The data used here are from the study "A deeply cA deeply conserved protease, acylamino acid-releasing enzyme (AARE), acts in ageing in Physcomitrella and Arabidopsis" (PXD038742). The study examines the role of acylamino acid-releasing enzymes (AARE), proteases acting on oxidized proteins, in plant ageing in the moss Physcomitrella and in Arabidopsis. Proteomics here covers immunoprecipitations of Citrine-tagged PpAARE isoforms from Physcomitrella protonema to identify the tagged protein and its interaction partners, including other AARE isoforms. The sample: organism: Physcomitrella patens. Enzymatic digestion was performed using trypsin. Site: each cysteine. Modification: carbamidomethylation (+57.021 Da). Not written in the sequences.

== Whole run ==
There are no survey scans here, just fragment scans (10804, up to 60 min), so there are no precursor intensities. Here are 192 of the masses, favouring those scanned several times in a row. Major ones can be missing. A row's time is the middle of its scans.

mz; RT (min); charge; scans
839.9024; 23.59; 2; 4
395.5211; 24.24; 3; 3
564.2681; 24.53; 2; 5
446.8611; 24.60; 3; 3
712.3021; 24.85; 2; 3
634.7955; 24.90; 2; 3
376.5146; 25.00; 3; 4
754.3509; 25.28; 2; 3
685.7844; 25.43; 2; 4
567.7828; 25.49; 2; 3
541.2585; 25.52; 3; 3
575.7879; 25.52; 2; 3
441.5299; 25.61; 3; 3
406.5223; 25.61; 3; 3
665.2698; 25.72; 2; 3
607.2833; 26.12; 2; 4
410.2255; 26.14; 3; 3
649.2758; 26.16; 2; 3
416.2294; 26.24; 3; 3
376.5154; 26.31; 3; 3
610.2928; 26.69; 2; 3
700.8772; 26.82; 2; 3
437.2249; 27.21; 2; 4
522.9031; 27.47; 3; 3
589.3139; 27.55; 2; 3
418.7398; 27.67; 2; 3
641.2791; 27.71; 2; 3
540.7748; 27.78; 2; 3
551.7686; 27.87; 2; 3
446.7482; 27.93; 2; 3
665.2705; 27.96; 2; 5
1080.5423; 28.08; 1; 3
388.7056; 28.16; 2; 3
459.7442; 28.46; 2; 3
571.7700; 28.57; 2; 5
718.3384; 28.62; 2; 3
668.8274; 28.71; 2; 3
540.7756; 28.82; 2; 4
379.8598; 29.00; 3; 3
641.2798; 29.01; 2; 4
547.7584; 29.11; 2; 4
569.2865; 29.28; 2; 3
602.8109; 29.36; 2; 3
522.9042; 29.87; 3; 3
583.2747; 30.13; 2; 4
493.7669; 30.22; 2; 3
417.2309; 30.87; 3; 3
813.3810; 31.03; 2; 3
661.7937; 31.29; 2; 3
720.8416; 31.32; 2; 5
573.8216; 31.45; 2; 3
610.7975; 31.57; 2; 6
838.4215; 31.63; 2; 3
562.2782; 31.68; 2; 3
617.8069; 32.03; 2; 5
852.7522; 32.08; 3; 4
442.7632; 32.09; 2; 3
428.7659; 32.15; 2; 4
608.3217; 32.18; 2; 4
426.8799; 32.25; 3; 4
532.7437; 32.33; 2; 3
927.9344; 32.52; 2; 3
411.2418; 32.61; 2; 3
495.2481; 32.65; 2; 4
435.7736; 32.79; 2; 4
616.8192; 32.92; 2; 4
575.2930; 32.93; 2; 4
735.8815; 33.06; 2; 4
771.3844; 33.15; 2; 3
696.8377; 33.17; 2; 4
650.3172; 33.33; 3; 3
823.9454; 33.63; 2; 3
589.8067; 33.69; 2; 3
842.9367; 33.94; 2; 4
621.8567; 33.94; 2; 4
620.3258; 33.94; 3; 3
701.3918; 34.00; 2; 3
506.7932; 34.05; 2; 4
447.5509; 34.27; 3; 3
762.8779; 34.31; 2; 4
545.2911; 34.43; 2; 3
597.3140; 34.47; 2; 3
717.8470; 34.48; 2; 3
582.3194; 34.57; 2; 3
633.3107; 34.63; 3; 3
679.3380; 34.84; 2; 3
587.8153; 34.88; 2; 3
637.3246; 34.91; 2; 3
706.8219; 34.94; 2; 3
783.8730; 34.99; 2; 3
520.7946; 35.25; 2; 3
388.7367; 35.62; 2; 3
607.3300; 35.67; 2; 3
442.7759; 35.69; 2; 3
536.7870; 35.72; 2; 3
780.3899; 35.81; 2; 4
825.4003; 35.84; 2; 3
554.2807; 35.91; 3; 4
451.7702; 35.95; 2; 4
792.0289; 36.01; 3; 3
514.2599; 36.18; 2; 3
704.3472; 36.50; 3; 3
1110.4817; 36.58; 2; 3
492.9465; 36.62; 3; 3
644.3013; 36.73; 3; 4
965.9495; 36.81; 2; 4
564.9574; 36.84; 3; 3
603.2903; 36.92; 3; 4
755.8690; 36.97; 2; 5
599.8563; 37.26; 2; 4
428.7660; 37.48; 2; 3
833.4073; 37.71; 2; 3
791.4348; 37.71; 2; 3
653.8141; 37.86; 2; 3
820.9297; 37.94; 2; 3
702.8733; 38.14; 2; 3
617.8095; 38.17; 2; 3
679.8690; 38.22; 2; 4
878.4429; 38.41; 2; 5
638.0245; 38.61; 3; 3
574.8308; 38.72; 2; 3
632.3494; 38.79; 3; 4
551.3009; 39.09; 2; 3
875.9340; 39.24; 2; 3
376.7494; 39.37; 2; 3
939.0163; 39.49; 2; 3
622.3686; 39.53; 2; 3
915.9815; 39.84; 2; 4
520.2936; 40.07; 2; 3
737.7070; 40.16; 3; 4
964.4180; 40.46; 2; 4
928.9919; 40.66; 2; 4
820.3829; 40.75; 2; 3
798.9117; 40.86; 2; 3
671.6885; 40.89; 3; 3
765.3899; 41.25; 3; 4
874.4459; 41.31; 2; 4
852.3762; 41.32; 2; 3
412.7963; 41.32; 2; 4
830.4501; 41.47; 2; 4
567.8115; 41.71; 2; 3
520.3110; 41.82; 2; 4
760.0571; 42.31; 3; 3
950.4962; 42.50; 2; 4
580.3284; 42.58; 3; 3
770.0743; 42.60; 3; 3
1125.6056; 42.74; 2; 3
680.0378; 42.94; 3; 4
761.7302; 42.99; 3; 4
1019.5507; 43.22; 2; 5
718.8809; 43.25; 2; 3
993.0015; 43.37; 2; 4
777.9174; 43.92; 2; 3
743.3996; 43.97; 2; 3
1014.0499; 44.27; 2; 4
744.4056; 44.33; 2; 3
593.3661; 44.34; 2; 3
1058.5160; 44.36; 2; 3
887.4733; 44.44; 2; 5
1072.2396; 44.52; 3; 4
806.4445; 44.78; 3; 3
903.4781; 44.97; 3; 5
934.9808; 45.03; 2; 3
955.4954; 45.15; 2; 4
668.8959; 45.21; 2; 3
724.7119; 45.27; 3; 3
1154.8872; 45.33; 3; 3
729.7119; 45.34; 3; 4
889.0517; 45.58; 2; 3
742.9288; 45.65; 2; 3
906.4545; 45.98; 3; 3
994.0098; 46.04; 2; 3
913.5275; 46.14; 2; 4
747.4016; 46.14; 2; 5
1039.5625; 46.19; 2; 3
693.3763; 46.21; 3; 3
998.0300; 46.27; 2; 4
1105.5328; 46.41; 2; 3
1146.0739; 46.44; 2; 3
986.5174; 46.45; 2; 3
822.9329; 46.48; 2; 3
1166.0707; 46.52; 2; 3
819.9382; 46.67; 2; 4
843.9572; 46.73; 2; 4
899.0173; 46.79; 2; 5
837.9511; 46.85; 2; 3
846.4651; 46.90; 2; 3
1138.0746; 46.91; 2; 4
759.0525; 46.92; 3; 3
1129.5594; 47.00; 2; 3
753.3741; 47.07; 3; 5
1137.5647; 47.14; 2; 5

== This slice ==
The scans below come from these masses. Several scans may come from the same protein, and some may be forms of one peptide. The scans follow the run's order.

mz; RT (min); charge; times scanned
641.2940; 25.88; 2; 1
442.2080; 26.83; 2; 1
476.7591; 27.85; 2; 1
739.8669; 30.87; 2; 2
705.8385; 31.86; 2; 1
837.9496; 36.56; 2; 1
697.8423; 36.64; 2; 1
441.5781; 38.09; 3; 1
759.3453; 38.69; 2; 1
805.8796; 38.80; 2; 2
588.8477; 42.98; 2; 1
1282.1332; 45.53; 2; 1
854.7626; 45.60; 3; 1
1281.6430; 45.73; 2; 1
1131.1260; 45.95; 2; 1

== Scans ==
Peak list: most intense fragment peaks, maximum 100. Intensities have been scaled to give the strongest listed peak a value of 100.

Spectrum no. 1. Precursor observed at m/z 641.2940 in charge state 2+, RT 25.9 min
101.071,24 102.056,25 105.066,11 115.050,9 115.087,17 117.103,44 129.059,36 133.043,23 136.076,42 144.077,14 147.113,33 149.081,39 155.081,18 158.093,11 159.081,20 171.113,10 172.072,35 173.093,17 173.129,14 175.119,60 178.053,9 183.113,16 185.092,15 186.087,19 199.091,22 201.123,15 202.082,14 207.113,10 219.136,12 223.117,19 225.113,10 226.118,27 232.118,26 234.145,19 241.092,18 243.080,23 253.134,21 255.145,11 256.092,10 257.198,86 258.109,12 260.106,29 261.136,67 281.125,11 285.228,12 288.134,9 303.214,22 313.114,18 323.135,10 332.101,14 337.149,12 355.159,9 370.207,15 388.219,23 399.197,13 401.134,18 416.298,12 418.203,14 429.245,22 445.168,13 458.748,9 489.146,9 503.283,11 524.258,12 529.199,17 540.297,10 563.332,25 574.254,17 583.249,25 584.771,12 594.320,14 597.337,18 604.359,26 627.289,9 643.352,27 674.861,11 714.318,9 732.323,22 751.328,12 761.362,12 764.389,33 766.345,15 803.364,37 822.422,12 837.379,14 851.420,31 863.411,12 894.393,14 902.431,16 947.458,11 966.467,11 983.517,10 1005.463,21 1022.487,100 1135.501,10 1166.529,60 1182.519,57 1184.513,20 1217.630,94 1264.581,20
Labelled peaks: 133.043 -> immonium C(cam); 147.113 -> y1; 260.106 -> b2; 303.214 -> y2; 416.298 -> y3; 583.249 -> y10-NH3++; 604.359 -> y5; 764.389 -> y6; 851.420 -> y7; 947.458 -> y8-H2O; 1005.463 -> y9-NH3; 1022.487 -> y9; 1182.519 -> y10
Plausible peptides: {"VCGNSCGMIRK": 0.99}
From: 40S ribosomal protein S29 (LOC112279087, A0A2K1JH64, Physcomitrium patens)

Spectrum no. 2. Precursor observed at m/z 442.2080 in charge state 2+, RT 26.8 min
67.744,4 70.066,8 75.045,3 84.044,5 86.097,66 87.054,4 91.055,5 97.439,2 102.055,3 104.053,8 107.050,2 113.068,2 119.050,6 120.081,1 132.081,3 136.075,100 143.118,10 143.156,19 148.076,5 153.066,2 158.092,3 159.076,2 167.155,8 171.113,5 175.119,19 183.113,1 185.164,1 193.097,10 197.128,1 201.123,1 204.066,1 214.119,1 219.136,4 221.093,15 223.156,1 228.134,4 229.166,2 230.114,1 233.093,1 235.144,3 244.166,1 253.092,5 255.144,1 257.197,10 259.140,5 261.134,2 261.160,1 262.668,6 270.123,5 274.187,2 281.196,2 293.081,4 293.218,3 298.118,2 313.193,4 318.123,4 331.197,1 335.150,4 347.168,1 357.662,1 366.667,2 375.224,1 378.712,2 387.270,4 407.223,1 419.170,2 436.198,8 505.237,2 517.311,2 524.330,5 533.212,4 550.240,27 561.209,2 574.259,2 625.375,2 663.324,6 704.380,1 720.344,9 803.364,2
Labelled peaks: 86.097 -> immonium L/I; 87.054 -> immonium N; 136.075 -> immonium Y; 143.118 -> GI-CO internal; 158.092 -> y1-NH3; 171.113 -> GI internal; 175.119 -> y1; 193.097 -> a2; 221.093 -> b2; 228.134 -> IN internal; 318.123 -> y2-NH3; 335.150 -> y2; 419.170 -> y3-NH3; 436.198 -> y3; 533.212 -> y4-NH3; 550.240 -> y4; 663.324 -> y5; 720.344 -> y6
Plausible peptides: {"YGINTCR": 0.99}
From: 40S ribosomal protein S29 (LOC112279087, A0A2K1JH64, Physcomitrium patens)

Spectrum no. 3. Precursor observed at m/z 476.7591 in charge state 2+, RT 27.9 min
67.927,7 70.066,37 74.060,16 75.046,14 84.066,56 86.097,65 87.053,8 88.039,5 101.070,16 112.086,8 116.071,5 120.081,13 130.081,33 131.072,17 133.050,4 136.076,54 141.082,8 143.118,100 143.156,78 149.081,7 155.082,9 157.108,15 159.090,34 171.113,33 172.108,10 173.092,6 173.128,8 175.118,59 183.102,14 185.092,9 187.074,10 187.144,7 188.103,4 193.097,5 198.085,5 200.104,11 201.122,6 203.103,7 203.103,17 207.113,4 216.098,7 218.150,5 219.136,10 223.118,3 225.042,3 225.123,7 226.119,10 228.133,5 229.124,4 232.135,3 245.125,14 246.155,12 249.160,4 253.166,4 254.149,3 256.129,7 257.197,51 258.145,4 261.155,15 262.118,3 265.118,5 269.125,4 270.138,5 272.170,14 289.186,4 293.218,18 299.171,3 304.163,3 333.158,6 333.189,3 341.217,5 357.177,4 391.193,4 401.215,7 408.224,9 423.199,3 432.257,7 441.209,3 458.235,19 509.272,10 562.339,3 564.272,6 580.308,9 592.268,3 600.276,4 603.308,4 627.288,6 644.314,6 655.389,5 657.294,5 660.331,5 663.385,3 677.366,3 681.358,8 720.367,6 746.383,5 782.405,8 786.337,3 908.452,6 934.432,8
Labelled peaks: 74.060 -> immonium T; 120.081 -> immonium F; 143.118 -> a2; 171.113 -> b2; 254.149 -> b3-H2O; 261.155 -> y2; 391.193 -> y3-NH3; 408.224 -> y3; 509.272 -> y4; 580.308 -> y5; 681.358 -> y6; 782.405 -> y7
Plausible peptides: {"AVTTATFNK": 0.99}
From: PROP1-like PPR domain-containing protein (LOC112290796, A0A2K1JM95, Physcomitrium patens)

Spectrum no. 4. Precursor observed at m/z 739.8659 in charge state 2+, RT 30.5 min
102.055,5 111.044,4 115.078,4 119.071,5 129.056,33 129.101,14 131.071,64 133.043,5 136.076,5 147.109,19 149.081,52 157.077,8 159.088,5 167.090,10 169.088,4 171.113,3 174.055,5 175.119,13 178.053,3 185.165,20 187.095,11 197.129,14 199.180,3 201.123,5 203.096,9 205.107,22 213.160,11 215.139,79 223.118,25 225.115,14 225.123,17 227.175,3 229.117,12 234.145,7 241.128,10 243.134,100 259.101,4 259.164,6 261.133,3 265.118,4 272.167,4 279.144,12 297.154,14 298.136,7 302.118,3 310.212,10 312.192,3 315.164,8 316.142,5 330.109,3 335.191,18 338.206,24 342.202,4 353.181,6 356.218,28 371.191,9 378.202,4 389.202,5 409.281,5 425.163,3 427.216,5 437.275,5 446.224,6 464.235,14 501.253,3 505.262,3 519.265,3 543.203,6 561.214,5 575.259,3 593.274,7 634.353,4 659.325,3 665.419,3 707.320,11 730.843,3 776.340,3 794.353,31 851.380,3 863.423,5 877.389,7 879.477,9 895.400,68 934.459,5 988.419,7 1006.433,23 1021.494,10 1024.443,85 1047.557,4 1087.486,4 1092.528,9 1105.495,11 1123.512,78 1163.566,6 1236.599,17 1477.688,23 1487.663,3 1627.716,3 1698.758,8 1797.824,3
Labelled peaks: 102.055 -> a1; 129.101 -> y1-H2O; 185.165 -> IV-CO internal; 199.180 -> LI-CO internal; 201.123 -> VE-CO internal; 213.160 -> IV internal; 215.139 -> a2; 225.123 -> b2-H2O; 227.175 -> LI internal; 229.117 -> VE internal; 234.145 -> y2; 243.134 -> b2; 335.191 -> y3; 338.206 -> b3-H2O; 342.202 -> IVE internal; 356.218 -> b3; 437.275 -> b4-H2O; 446.224 -> y4-H2O; 464.235 -> y4; 593.274 -> y5; 707.320 -> y6; 776.340 -> y7-H2O; 794.353 -> y7; 877.389 -> y8-H2O; 895.400 -> y8; 1006.433 -> y9-H2O; 1024.443 -> y9; 1105.495 -> y10-H2O; 1123.512 -> y10; 1236.599 -> y11
Plausible peptides: {"ELIVETSNEETSK": 0.99}
From: PROP1-like PPR domain-containing protein (LOC112290796, A0A2K1JM95, Physcomitrium patens)

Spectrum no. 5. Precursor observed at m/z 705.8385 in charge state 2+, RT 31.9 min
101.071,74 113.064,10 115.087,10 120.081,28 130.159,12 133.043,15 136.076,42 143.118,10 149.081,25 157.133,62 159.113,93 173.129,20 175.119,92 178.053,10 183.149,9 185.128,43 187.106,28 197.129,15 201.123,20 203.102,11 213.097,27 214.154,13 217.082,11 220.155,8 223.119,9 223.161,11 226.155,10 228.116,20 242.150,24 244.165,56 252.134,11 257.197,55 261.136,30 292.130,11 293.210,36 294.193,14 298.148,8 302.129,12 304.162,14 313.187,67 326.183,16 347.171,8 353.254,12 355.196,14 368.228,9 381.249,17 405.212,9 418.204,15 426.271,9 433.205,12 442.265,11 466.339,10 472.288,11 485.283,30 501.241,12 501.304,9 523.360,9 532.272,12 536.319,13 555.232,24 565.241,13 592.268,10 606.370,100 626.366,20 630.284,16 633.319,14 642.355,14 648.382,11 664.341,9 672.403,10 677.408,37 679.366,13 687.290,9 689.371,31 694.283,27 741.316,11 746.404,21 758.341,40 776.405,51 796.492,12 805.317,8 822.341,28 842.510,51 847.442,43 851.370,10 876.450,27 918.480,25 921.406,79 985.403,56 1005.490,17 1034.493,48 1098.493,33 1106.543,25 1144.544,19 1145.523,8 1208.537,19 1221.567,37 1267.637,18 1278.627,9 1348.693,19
Labelled peaks: 101.071 -> immonium Q; 136.076 -> immonium Y; 157.133 -> a2; 175.119 -> y1; 185.128 -> b2; 313.187 -> b3; 405.212 -> QLY internal; 418.204 -> y3; 426.271 -> b4; 501.241 -> y4-CH4SO; 565.241 -> y4; 630.284 -> y5-CH4SO; 694.283 -> y5; 758.341 -> y6-CH4SO; 805.317 -> y6-NH3; 822.341 -> y6; 921.406 -> y7-CH4SO; 985.403 -> y7; 1034.493 -> y8-CH4SO; 1098.493 -> y8; 1208.537 -> y9-H2O
Plausible peptides: {"ALQLYQEM(+15.99)QDR": 0.99}
From: PROP1-like PPR domain-containing protein (LOC112290796, A0A2K1JM95, Physcomitrium patens)

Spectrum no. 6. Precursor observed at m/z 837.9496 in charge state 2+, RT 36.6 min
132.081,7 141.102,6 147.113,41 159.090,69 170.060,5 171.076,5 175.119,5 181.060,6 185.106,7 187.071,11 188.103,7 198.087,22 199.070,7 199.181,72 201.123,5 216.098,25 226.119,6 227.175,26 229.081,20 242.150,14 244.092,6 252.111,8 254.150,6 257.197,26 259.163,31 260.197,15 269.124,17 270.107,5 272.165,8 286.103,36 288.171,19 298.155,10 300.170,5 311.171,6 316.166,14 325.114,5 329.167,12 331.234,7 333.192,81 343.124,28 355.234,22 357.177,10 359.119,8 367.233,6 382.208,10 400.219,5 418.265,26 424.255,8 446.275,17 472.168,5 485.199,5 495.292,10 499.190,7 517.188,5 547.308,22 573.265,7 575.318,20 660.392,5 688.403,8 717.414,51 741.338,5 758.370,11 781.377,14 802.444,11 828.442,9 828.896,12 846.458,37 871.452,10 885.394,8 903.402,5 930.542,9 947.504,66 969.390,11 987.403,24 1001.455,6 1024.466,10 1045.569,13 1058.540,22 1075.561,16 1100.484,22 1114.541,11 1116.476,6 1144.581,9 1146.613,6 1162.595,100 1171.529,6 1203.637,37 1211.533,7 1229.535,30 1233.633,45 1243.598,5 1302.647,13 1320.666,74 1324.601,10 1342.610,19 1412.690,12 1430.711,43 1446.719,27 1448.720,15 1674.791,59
Labelled peaks: 147.113 -> y1; 187.071 -> EG internal; 188.103 -> QS-CO internal; 198.087 -> QS-H2O internal; 199.181 -> a2; 216.098 -> QS internal; 227.175 -> b2; 242.150 -> IQ internal; 260.197 -> y2; 331.234 -> y3; 355.234 -> b3; 400.219 -> IQSA internal; 418.265 -> y4; 424.255 -> b4-H2O; 495.292 -> b5-H2O; 547.308 -> y5; 660.392 -> y6; 717.414 -> y7; 828.442 -> y8-H2O; 846.458 -> y8; 947.504 -> y9; 1058.540 -> y10-NH3; 1075.561 -> y10; 1144.581 -> y11-H2O; 1162.595 -> y11; 1233.633 -> y12; 1302.647 -> y13-H2O; 1320.666 -> y13; 1430.711 -> y14-H2O; 1448.720 -> y14
Plausible peptides: {"LIQSASQTEGLESALK": 0.99}
From: PROP1-like PPR domain-containing protein (LOC112290796, A0A2K1JM95, Physcomitrium patens)

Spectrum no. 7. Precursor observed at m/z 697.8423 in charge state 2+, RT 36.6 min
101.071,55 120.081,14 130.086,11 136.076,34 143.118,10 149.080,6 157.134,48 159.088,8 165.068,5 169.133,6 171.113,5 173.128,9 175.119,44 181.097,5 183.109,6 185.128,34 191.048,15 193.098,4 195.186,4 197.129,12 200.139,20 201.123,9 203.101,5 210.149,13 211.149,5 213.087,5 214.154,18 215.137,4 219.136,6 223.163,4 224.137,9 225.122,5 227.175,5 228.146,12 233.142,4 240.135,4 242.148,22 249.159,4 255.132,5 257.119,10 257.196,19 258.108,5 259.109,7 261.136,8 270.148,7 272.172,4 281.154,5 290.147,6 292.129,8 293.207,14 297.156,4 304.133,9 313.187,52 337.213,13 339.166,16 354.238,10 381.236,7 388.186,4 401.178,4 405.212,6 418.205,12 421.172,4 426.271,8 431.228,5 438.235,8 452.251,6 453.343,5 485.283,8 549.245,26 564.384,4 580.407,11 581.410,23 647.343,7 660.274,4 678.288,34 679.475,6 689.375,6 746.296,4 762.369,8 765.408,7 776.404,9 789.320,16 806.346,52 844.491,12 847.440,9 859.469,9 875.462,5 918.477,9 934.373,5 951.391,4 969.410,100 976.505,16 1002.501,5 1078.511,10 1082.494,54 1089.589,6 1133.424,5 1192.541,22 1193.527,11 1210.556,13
Relative to scan 5, the neutral mass is about 15.99 Da lighter. The peaks in common include scan 5's b2, b3, b4, y1 and y3. Moved by the same mass: scan 5's y4 to 549.245, y5 to 678.288, y6 to 806.346, y7 to 969.410, y8 to 1082.494.
Labelled peaks: 101.071 -> immonium Q; 136.076 -> immonium Y; 157.134 -> a2; 175.119 -> y1; 185.128 -> b2; 214.154 -> LQ-CO internal; 242.148 -> LQ internal; 258.108 -> QE internal; 290.147 -> y2; 292.129 -> YQ internal; 313.187 -> b3; 401.178 -> y3-NH3; 405.212 -> QLY internal; 418.205 -> y3; 421.172 -> YQE internal; 426.271 -> b4; 549.245 -> y4; 660.274 -> y5-H2O; 678.288 -> y5; 789.320 -> y6-NH3; 806.346 -> y6; 951.391 -> y7-H2O; 969.410 -> y7; 1082.494 -> y8; 1192.541 -> y9-H2O; 1193.527 -> y9-NH3; 1210.556 -> y9
Plausible peptides: {"ALQLYQEMQDR": 0.99}
From: PROP1-like PPR domain-containing protein (LOC112290796, A0A2K1JM95, Physcomitrium patens)

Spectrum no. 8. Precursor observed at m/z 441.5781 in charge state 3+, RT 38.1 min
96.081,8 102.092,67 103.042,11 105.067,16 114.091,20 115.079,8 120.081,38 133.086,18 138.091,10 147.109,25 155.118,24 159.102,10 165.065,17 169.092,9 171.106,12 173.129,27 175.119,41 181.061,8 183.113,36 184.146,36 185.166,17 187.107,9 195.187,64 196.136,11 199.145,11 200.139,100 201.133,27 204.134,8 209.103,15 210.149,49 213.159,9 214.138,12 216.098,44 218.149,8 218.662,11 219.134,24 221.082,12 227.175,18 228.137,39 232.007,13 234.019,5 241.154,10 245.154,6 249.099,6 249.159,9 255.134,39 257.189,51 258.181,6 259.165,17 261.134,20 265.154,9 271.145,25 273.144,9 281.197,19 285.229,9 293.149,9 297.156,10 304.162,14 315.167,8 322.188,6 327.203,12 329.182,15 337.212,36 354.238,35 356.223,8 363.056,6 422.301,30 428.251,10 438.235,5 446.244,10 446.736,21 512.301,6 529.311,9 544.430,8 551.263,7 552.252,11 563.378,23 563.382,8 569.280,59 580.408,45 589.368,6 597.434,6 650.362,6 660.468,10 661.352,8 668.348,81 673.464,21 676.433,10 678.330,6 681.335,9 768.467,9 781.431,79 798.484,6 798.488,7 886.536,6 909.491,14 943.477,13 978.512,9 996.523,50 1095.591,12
Labelled peaks: 175.119 -> y1; 200.139 -> a2; 228.137 -> b2; 297.156 -> VSQ-H2O internal; 304.162 -> y2; 315.167 -> VSQ internal; 327.203 -> b3; 329.182 -> SQL internal; 428.251 -> LVSQ internal; 446.244 -> y7-H2O++; 446.736 -> y7-NH3++; 551.263 -> y4-H2O; 552.252 -> y4-NH3; 569.280 -> y4; 668.348 -> y5; 781.431 -> y6; 909.491 -> y7; 978.512 -> y8-H2O; 996.523 -> y8; 1095.591 -> y9
Plausible peptides: {"NLVSQLVQHER": 0.99}
From: Large ribosomal subunit protein bL17c (LOC112293151, A0A2K1J7I0, Physcomitrium patens)

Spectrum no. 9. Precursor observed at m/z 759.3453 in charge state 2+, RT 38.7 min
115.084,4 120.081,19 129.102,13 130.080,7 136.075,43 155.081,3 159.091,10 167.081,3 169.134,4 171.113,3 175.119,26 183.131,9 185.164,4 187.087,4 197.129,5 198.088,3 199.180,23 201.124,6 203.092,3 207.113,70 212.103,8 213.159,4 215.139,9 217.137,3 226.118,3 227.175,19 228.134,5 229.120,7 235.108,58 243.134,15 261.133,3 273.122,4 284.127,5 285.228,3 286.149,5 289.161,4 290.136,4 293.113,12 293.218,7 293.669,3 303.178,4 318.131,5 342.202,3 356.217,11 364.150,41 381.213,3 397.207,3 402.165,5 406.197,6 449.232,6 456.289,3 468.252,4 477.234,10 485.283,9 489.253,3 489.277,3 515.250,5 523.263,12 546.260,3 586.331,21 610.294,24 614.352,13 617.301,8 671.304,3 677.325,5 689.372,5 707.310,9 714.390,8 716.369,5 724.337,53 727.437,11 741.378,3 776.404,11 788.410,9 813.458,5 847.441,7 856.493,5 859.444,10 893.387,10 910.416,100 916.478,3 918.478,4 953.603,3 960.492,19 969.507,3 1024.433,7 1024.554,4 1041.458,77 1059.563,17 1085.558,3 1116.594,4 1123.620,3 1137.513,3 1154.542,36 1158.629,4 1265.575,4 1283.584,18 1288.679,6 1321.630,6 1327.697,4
Labelled peaks: 136.075 -> immonium Y; 159.091 -> immonium W; 175.119 -> y1; 207.113 -> a2; 215.139 -> EL-CO internal; 235.108 -> b2; 243.134 -> EL internal; 286.149 -> y2-NH3; 293.113 -> YE internal; 303.178 -> y2; 364.150 -> b3; 406.197 -> YEL internal; 477.234 -> b4; 523.263 -> y4; 610.294 -> y5; 707.310 -> y6-NH3; 724.337 -> y6; 893.387 -> y7-NH3; 910.416 -> y7; 1024.433 -> y8-NH3; 1041.458 -> y8; 1137.513 -> y9-NH3; 1154.542 -> y9; 1265.575 -> y10-H2O; 1283.584 -> y10
Plausible peptides: {"AYELMWNSGYQR": 0.99}
From: PROP1-like PPR domain-containing protein (LOC112290796, A0A2K1JM95, Physcomitrium patens)

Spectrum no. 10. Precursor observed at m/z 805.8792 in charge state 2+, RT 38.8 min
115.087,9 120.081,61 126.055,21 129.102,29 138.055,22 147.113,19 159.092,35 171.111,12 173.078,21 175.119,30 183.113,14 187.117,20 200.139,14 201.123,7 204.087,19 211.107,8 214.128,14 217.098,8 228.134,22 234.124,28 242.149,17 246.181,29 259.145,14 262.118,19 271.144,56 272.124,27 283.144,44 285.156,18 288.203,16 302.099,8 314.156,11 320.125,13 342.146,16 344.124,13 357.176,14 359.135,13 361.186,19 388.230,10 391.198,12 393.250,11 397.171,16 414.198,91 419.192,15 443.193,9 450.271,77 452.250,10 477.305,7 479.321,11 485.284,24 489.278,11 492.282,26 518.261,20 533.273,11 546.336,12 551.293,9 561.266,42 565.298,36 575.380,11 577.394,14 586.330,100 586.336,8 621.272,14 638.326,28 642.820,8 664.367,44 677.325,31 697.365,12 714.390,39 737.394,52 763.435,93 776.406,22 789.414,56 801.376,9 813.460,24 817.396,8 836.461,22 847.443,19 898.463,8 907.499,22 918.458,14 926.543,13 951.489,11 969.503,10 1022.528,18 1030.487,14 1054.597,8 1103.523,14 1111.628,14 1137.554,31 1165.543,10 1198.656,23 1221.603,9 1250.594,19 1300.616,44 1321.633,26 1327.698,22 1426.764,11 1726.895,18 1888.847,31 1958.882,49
Labelled peaks: 120.081 -> immonium F; 175.119 -> y1; 214.128 -> y2-H2O; 283.144 -> a2; 388.230 -> y4; 551.293 -> y5; 638.326 -> y6; 737.394 -> y7; 836.461 -> y8; 907.499 -> y9; 1022.528 -> y10; 1137.554 -> y11; 1300.616 -> y12
Plausible peptides: {"FYYDDAVVSYGVGR": 0.99}
From: HMA domain-containing protein (LOC112282924, A9RR92, Physcomitrium patens)

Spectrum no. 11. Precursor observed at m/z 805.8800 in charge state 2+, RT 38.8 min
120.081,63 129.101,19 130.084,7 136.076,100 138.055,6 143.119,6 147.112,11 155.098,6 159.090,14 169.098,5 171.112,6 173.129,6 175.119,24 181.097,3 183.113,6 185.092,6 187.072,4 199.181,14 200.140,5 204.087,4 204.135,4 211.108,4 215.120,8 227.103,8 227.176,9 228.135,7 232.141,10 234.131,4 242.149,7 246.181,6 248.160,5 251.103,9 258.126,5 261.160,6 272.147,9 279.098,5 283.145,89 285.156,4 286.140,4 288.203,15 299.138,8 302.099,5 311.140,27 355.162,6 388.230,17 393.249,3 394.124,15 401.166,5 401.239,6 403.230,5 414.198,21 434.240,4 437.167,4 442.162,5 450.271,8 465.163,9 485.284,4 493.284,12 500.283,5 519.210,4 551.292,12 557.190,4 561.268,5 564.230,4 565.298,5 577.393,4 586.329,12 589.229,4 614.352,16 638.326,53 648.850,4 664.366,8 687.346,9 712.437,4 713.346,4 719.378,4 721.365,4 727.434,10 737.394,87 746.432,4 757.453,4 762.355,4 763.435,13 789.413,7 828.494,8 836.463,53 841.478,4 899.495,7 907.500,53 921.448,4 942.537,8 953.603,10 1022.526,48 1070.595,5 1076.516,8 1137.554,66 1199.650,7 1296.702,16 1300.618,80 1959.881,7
The same precursor as scan 10 and at about the same time. The peaks in common include scan 10's y5, y6, y7, y8, y9, y10, y11 and y12.
Labelled peaks: 120.081 -> immonium F; 136.076 -> immonium Y; 143.119 -> AV-CO internal; 171.112 -> AV internal; 175.119 -> y1; 187.072 -> DA internal; 232.141 -> y2; 251.103 -> SY internal; 279.098 -> YD internal; 283.145 -> a2; 286.140 -> DAV internal; 302.099 -> DDA internal; 311.140 -> b2; 388.230 -> y4; 394.124 -> YDD internal; 401.166 -> DDAV internal; 442.162 -> YYD internal; 465.163 -> YDDA internal; 551.292 -> y5; 557.190 -> YYDD internal; 589.229 -> b4; 638.326 -> y6; 719.378 -> y7-H2O; 737.394 -> y7; 836.463 -> y8; 907.500 -> y9; 1022.526 -> y10; 1137.554 -> y11; 1300.618 -> y12
Plausible peptides: {"FYYDDAVVSYGVGR": 0.99}
From: HMA domain-containing protein (LOC112282924, A9RR92, Physcomitrium patens)
Another precursor seems to contribute: LSDPEQNAQLLDIR, charge 2, m/z 806.42; its peaks: 288.203 -> y2; 403.230 -> y3; 757.453 -> y6; 828.494 -> y7; 942.537 -> y8; 1070.595 -> y9

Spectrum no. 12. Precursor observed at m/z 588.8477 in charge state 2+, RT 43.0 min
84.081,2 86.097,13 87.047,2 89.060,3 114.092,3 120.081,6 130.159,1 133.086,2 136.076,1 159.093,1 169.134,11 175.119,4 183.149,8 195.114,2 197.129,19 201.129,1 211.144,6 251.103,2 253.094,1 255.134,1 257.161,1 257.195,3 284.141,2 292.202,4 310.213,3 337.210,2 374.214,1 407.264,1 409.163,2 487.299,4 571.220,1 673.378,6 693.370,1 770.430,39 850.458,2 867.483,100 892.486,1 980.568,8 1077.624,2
Labelled peaks: 86.097 -> immonium L/I; 159.093 -> immonium W; 169.134 -> a2; 175.119 -> y1; 183.149 -> PL-CO internal; 195.114 -> PP internal; 197.129 -> b2; 211.144 -> PL internal; 284.141 -> PW internal; 292.202 -> b3-H2O; 310.213 -> b3; 374.214 -> y3; 407.264 -> b4; 487.299 -> y4; 673.378 -> y5; 693.370 -> PPWLQA internal; 770.430 -> y6; 850.458 -> y7-NH3; 867.483 -> y7; 980.568 -> y8; 1077.624 -> y9
Plausible peptides: {"VPLPPWLQAR": 0.99}
From: Large ribosomal subunit protein bL17c (LOC112293151, A0A2K1J7I0, Physcomitrium patens)

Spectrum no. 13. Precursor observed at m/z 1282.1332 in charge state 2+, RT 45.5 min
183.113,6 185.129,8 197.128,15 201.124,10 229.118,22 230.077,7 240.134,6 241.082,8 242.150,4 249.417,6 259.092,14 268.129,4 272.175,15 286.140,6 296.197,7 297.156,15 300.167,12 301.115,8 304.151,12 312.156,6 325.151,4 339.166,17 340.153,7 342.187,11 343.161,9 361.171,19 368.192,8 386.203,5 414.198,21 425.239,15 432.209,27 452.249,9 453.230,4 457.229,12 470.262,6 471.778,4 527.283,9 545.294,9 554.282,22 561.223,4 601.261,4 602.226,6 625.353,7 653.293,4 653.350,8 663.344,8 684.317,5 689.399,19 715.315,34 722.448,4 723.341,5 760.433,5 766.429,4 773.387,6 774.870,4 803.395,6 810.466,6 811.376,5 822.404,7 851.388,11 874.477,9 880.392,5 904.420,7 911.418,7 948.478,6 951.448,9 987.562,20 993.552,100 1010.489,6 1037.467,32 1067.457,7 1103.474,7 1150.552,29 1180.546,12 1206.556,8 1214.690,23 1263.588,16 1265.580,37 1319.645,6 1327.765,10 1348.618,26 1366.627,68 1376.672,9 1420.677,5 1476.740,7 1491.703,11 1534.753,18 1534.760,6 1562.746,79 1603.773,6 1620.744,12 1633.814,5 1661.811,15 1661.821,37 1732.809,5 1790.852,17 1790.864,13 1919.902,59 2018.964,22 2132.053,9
Labelled peaks: 230.077 -> GN(+0.98)G internal; 242.150 -> ALG internal; 272.175 -> a2; 286.140 -> y3-H2O; 296.197 -> PVV internal; 300.167 -> b2; 301.115 -> AGN(+0.98)G internal; 304.151 -> y3; 343.161 -> y4-H2O; 361.171 -> y4; 425.239 -> PVVE internal; 432.209 -> y5; 457.229 -> VVEE internal; 545.294 -> y6; 554.282 -> PVVEE internal; 601.261 -> b5; 653.350 -> PVVEEV internal; 723.341 -> b13-H2O++; 822.404 -> b15-H2O++; 951.448 -> b17-H2O++; 1037.467 -> b9; 1150.552 -> b10; 1265.580 -> b11; 1348.618 -> b12-H2O; 1366.627 -> b12; 1534.753 -> a14; 1562.746 -> b14; 1633.814 -> a15; 1661.821 -> b15; 1790.864 -> b16; 1919.902 -> b17; 2018.964 -> b18; 2132.053 -> b19
Plausible peptides: {"WLDDALGEHIDTPVVEEVIAGN(+0.98)GL": 0.95}
From: PROP1-like PPR domain-containing protein (LOC112290796, A0A2K1JM95, Physcomitrium patens)

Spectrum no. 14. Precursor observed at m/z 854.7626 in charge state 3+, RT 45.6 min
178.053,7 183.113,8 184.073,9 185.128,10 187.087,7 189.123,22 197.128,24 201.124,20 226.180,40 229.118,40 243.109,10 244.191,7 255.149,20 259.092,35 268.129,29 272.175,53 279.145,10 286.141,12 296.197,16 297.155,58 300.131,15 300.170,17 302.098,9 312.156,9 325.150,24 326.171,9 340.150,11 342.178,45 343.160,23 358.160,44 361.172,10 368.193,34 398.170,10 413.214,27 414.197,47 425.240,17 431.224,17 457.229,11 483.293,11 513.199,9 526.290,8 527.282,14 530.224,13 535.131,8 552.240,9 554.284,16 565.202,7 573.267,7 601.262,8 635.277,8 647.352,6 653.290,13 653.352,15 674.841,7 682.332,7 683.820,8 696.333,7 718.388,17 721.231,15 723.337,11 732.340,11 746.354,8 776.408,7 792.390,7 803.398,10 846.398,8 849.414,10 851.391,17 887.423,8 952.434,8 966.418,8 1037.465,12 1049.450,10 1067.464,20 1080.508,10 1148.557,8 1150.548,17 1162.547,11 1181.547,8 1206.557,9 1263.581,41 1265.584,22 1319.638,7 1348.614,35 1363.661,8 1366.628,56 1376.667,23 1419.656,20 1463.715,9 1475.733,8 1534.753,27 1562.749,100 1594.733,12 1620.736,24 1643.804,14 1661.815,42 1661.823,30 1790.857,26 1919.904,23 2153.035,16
Against scan 13, this peptide measures about 0.99 Da lighter. The peaks in common include that scan's b9, b10, b11, b12, b14, b15, b16 and b17. Shifted by that mass: scan 13's y5 to 431.224.
Labelled peaks: 189.123 -> y2; 243.109 -> AGN internal; 272.175 -> a2; 286.141 -> y3-NH3; 296.197 -> PVV internal; 300.131 -> AGNG internal; 300.170 -> b2; 302.098 -> DDA internal; 340.150 -> VEE-H2O internal; 342.178 -> y4-H2O; 343.160 -> y4-NH3; 358.160 -> VEE internal; 414.197 -> y5-NH3; 425.240 -> PVVE internal; 431.224 -> y5; 457.229 -> VVEE internal; 527.282 -> y6-NH3; 530.224 -> b4; 554.284 -> PVVEE internal; 573.267 -> a5; 601.262 -> b5; 653.352 -> PVVEEV internal; 683.820 -> b12++; 696.333 -> b6-H2O; 723.337 -> b13-H2O++; 732.340 -> b13++; 1037.465 -> b9; 1150.548 -> b10; 1265.584 -> b11; 1348.614 -> b12-H2O; 1366.628 -> b12; 1534.753 -> a14; 1562.749 -> b14; 1643.804 -> b15-H2O; 1661.815 -> b15; 1790.857 -> b16; 1919.904 -> b17
Plausible peptides: {"WLDDALGEHIDTPVVEEVIAGNGL": 0.99}
From: PROP1-like PPR domain-containing protein (LOC112290796, A0A2K1JM95, Physcomitrium patens)

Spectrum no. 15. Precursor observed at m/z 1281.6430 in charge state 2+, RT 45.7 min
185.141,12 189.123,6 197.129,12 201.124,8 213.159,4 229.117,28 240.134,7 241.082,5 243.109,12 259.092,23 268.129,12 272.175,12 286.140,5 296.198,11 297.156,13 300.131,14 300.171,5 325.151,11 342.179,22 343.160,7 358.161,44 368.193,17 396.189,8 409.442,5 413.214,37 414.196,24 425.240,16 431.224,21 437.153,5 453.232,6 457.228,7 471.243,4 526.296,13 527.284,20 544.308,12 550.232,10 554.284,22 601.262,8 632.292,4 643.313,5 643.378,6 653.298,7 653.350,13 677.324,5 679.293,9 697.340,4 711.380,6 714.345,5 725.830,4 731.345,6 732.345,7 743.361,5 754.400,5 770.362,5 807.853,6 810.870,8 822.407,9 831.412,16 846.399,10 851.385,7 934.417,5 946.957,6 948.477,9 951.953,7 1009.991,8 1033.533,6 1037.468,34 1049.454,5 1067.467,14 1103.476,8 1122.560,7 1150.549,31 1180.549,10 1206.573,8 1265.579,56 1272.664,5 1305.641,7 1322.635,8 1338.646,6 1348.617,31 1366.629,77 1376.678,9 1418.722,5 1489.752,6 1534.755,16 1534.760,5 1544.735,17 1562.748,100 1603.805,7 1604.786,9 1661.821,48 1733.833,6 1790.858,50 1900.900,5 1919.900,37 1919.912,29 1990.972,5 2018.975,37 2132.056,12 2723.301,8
Same neutral mass as scan 14, in a different charge state and at about the same time. Shared peaks include that scan's b12, b13++, b14, b15, b16, b17, y2 and y5.
Labelled peaks: 189.123 -> y2; 197.129 -> PV internal; 201.124 -> LD-CO internal; 213.159 -> VI internal; 229.117 -> LD internal; 241.082 -> EE-H2O internal; 243.109 -> AGN internal; 259.092 -> EE internal; 272.175 -> a2; 286.140 -> y3-NH3; 296.198 -> PVV internal; 300.131 -> AGNG internal; 300.171 -> b2; 342.179 -> y4-H2O; 343.160 -> y4-NH3; 358.161 -> VEE internal; 414.196 -> y5-NH3; 425.240 -> PVVE internal; 431.224 -> y5; 457.228 -> VVEE internal; 471.243 -> EEVI internal; 527.284 -> y6-NH3; 544.308 -> y6; 554.284 -> PVVEE internal; 601.262 -> b5; 643.378 -> y7; 653.350 -> PVVEEV internal; 714.345 -> b6; 732.345 -> b13++; 822.407 -> b15-H2O++; 831.412 -> b15++; 1009.991 -> b18++; 1037.468 -> b9; 1122.560 -> a10; 1150.549 -> b10; 1265.579 -> b11; 1348.617 -> b12-H2O; 1366.629 -> b12; 1534.755 -> a14; 1544.735 -> b14-H2O; 1562.748 -> b14; 1661.821 -> b15; 1790.858 -> b16; 1919.900 -> b17; 1990.972 -> a18; 2018.975 -> b18; 2132.056 -> b19
Plausible peptides: {"WLDDALGEHIDTPVVEEVIAGNGL": 0.99}
From: PROP1-like PPR domain-containing protein (LOC112290796, A0A2K1JM95, Physcomitrium patens)

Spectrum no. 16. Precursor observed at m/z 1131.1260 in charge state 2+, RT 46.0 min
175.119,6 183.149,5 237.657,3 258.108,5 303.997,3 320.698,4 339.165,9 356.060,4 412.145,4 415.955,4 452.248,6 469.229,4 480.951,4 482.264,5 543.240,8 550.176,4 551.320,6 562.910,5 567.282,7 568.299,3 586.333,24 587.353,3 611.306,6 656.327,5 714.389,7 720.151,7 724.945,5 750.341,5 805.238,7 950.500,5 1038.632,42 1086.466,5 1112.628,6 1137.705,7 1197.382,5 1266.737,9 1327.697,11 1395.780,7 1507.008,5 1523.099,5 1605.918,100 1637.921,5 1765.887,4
Labelled peaks: 175.119 -> y1; 258.108 -> GAE internal; 469.229 -> PIEE internal; 543.240 -> b6; 568.299 -> PIEEV internal; 587.353 -> y5; 656.327 -> b7; 1038.632 -> y9; 1137.705 -> y10; 1266.737 -> y11; 1395.780 -> y12; 1605.918 -> y14
Plausible peptides: {"GDLGAELPIEEVPLLQGEIIR": 0.90}
From: Pyruvate kinase (LOC112289845, A9TCR0, Physcomitrium patens)

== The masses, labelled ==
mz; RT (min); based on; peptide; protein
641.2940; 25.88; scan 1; VCGNSCGMIRK; 40S ribosomal protein S29 (A0A2K1JH64)
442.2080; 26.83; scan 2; YGINTCR; 40S ribosomal protein S29 (A0A2K1JH64)
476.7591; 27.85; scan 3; AVTTATFNK; PROP1-like PPR domain-containing protein (A0A2K1JM95)
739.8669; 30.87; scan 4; ELIVETSNEETSK; PROP1-like PPR domain-containing protein (A0A2K1JM95)
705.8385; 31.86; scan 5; ALQLYQEM(+15.99)QDR; PROP1-like PPR domain-containing protein (A0A2K1JM95)
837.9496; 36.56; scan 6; LIQSASQTEGLESALK; PROP1-like PPR domain-containing protein (A0A2K1JM95)
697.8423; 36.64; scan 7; ALQLYQEMQDR; PROP1-like PPR domain-containing protein (A0A2K1JM95)
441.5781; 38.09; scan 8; NLVSQLVQHER; Large ribosomal subunit protein bL17c (A0A2K1J7I0)
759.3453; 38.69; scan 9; AYELMWNSGYQR; PROP1-like PPR domain-containing protein (A0A2K1JM95)
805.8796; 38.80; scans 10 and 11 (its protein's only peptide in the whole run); FYYDDAVVSYGVGR; HMA domain-containing protein (A9RR92) (rests on one peptide)
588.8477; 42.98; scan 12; VPLPPWLQAR; Large ribosomal subunit protein bL17c (A0A2K1J7I0)
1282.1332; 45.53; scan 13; WLDDALGEHIDTPVVEEVIAGN(+0.98)GL; PROP1-like PPR domain-containing protein (A0A2K1JM95)
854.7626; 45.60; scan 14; WLDDALGEHIDTPVVEEVIAGNGL; PROP1-like PPR domain-containing protein (A0A2K1JM95)
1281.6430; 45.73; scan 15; WLDDALGEHIDTPVVEEVIAGNGL; PROP1-like PPR domain-containing protein (A0A2K1JM95)
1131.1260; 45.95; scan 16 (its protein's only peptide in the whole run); GDLGAELPIEEVPLLQGEIIR; Pyruvate kinase (A9TCR0) (rests on one peptide)

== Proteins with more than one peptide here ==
- Scans 1 and 2: 2 peptides of 40S ribosomal protein S29 (LOC112279087, A0A2K1JH64, Physcomitrium patens). These scans cover residues 55-72 of its 88 residues.
- Scans 3, 4, 5, 6, 7, 9, 13, 14 and 15: 6 peptides of PROP1-like PPR domain-containing protein (LOC112290796, A0A2K1JM95, Physcomitrium patens). These scans cover residues 64-76, 284-294, 430-466 and 700-723 of its 723 residues.
- Scans 8 and 12: 2 peptides of Large ribosomal subunit protein bL17c (LOC112293151, A0A2K1J7I0, Physcomitrium patens). These scans cover residues 23-33 and 136-145 of its 157 residues.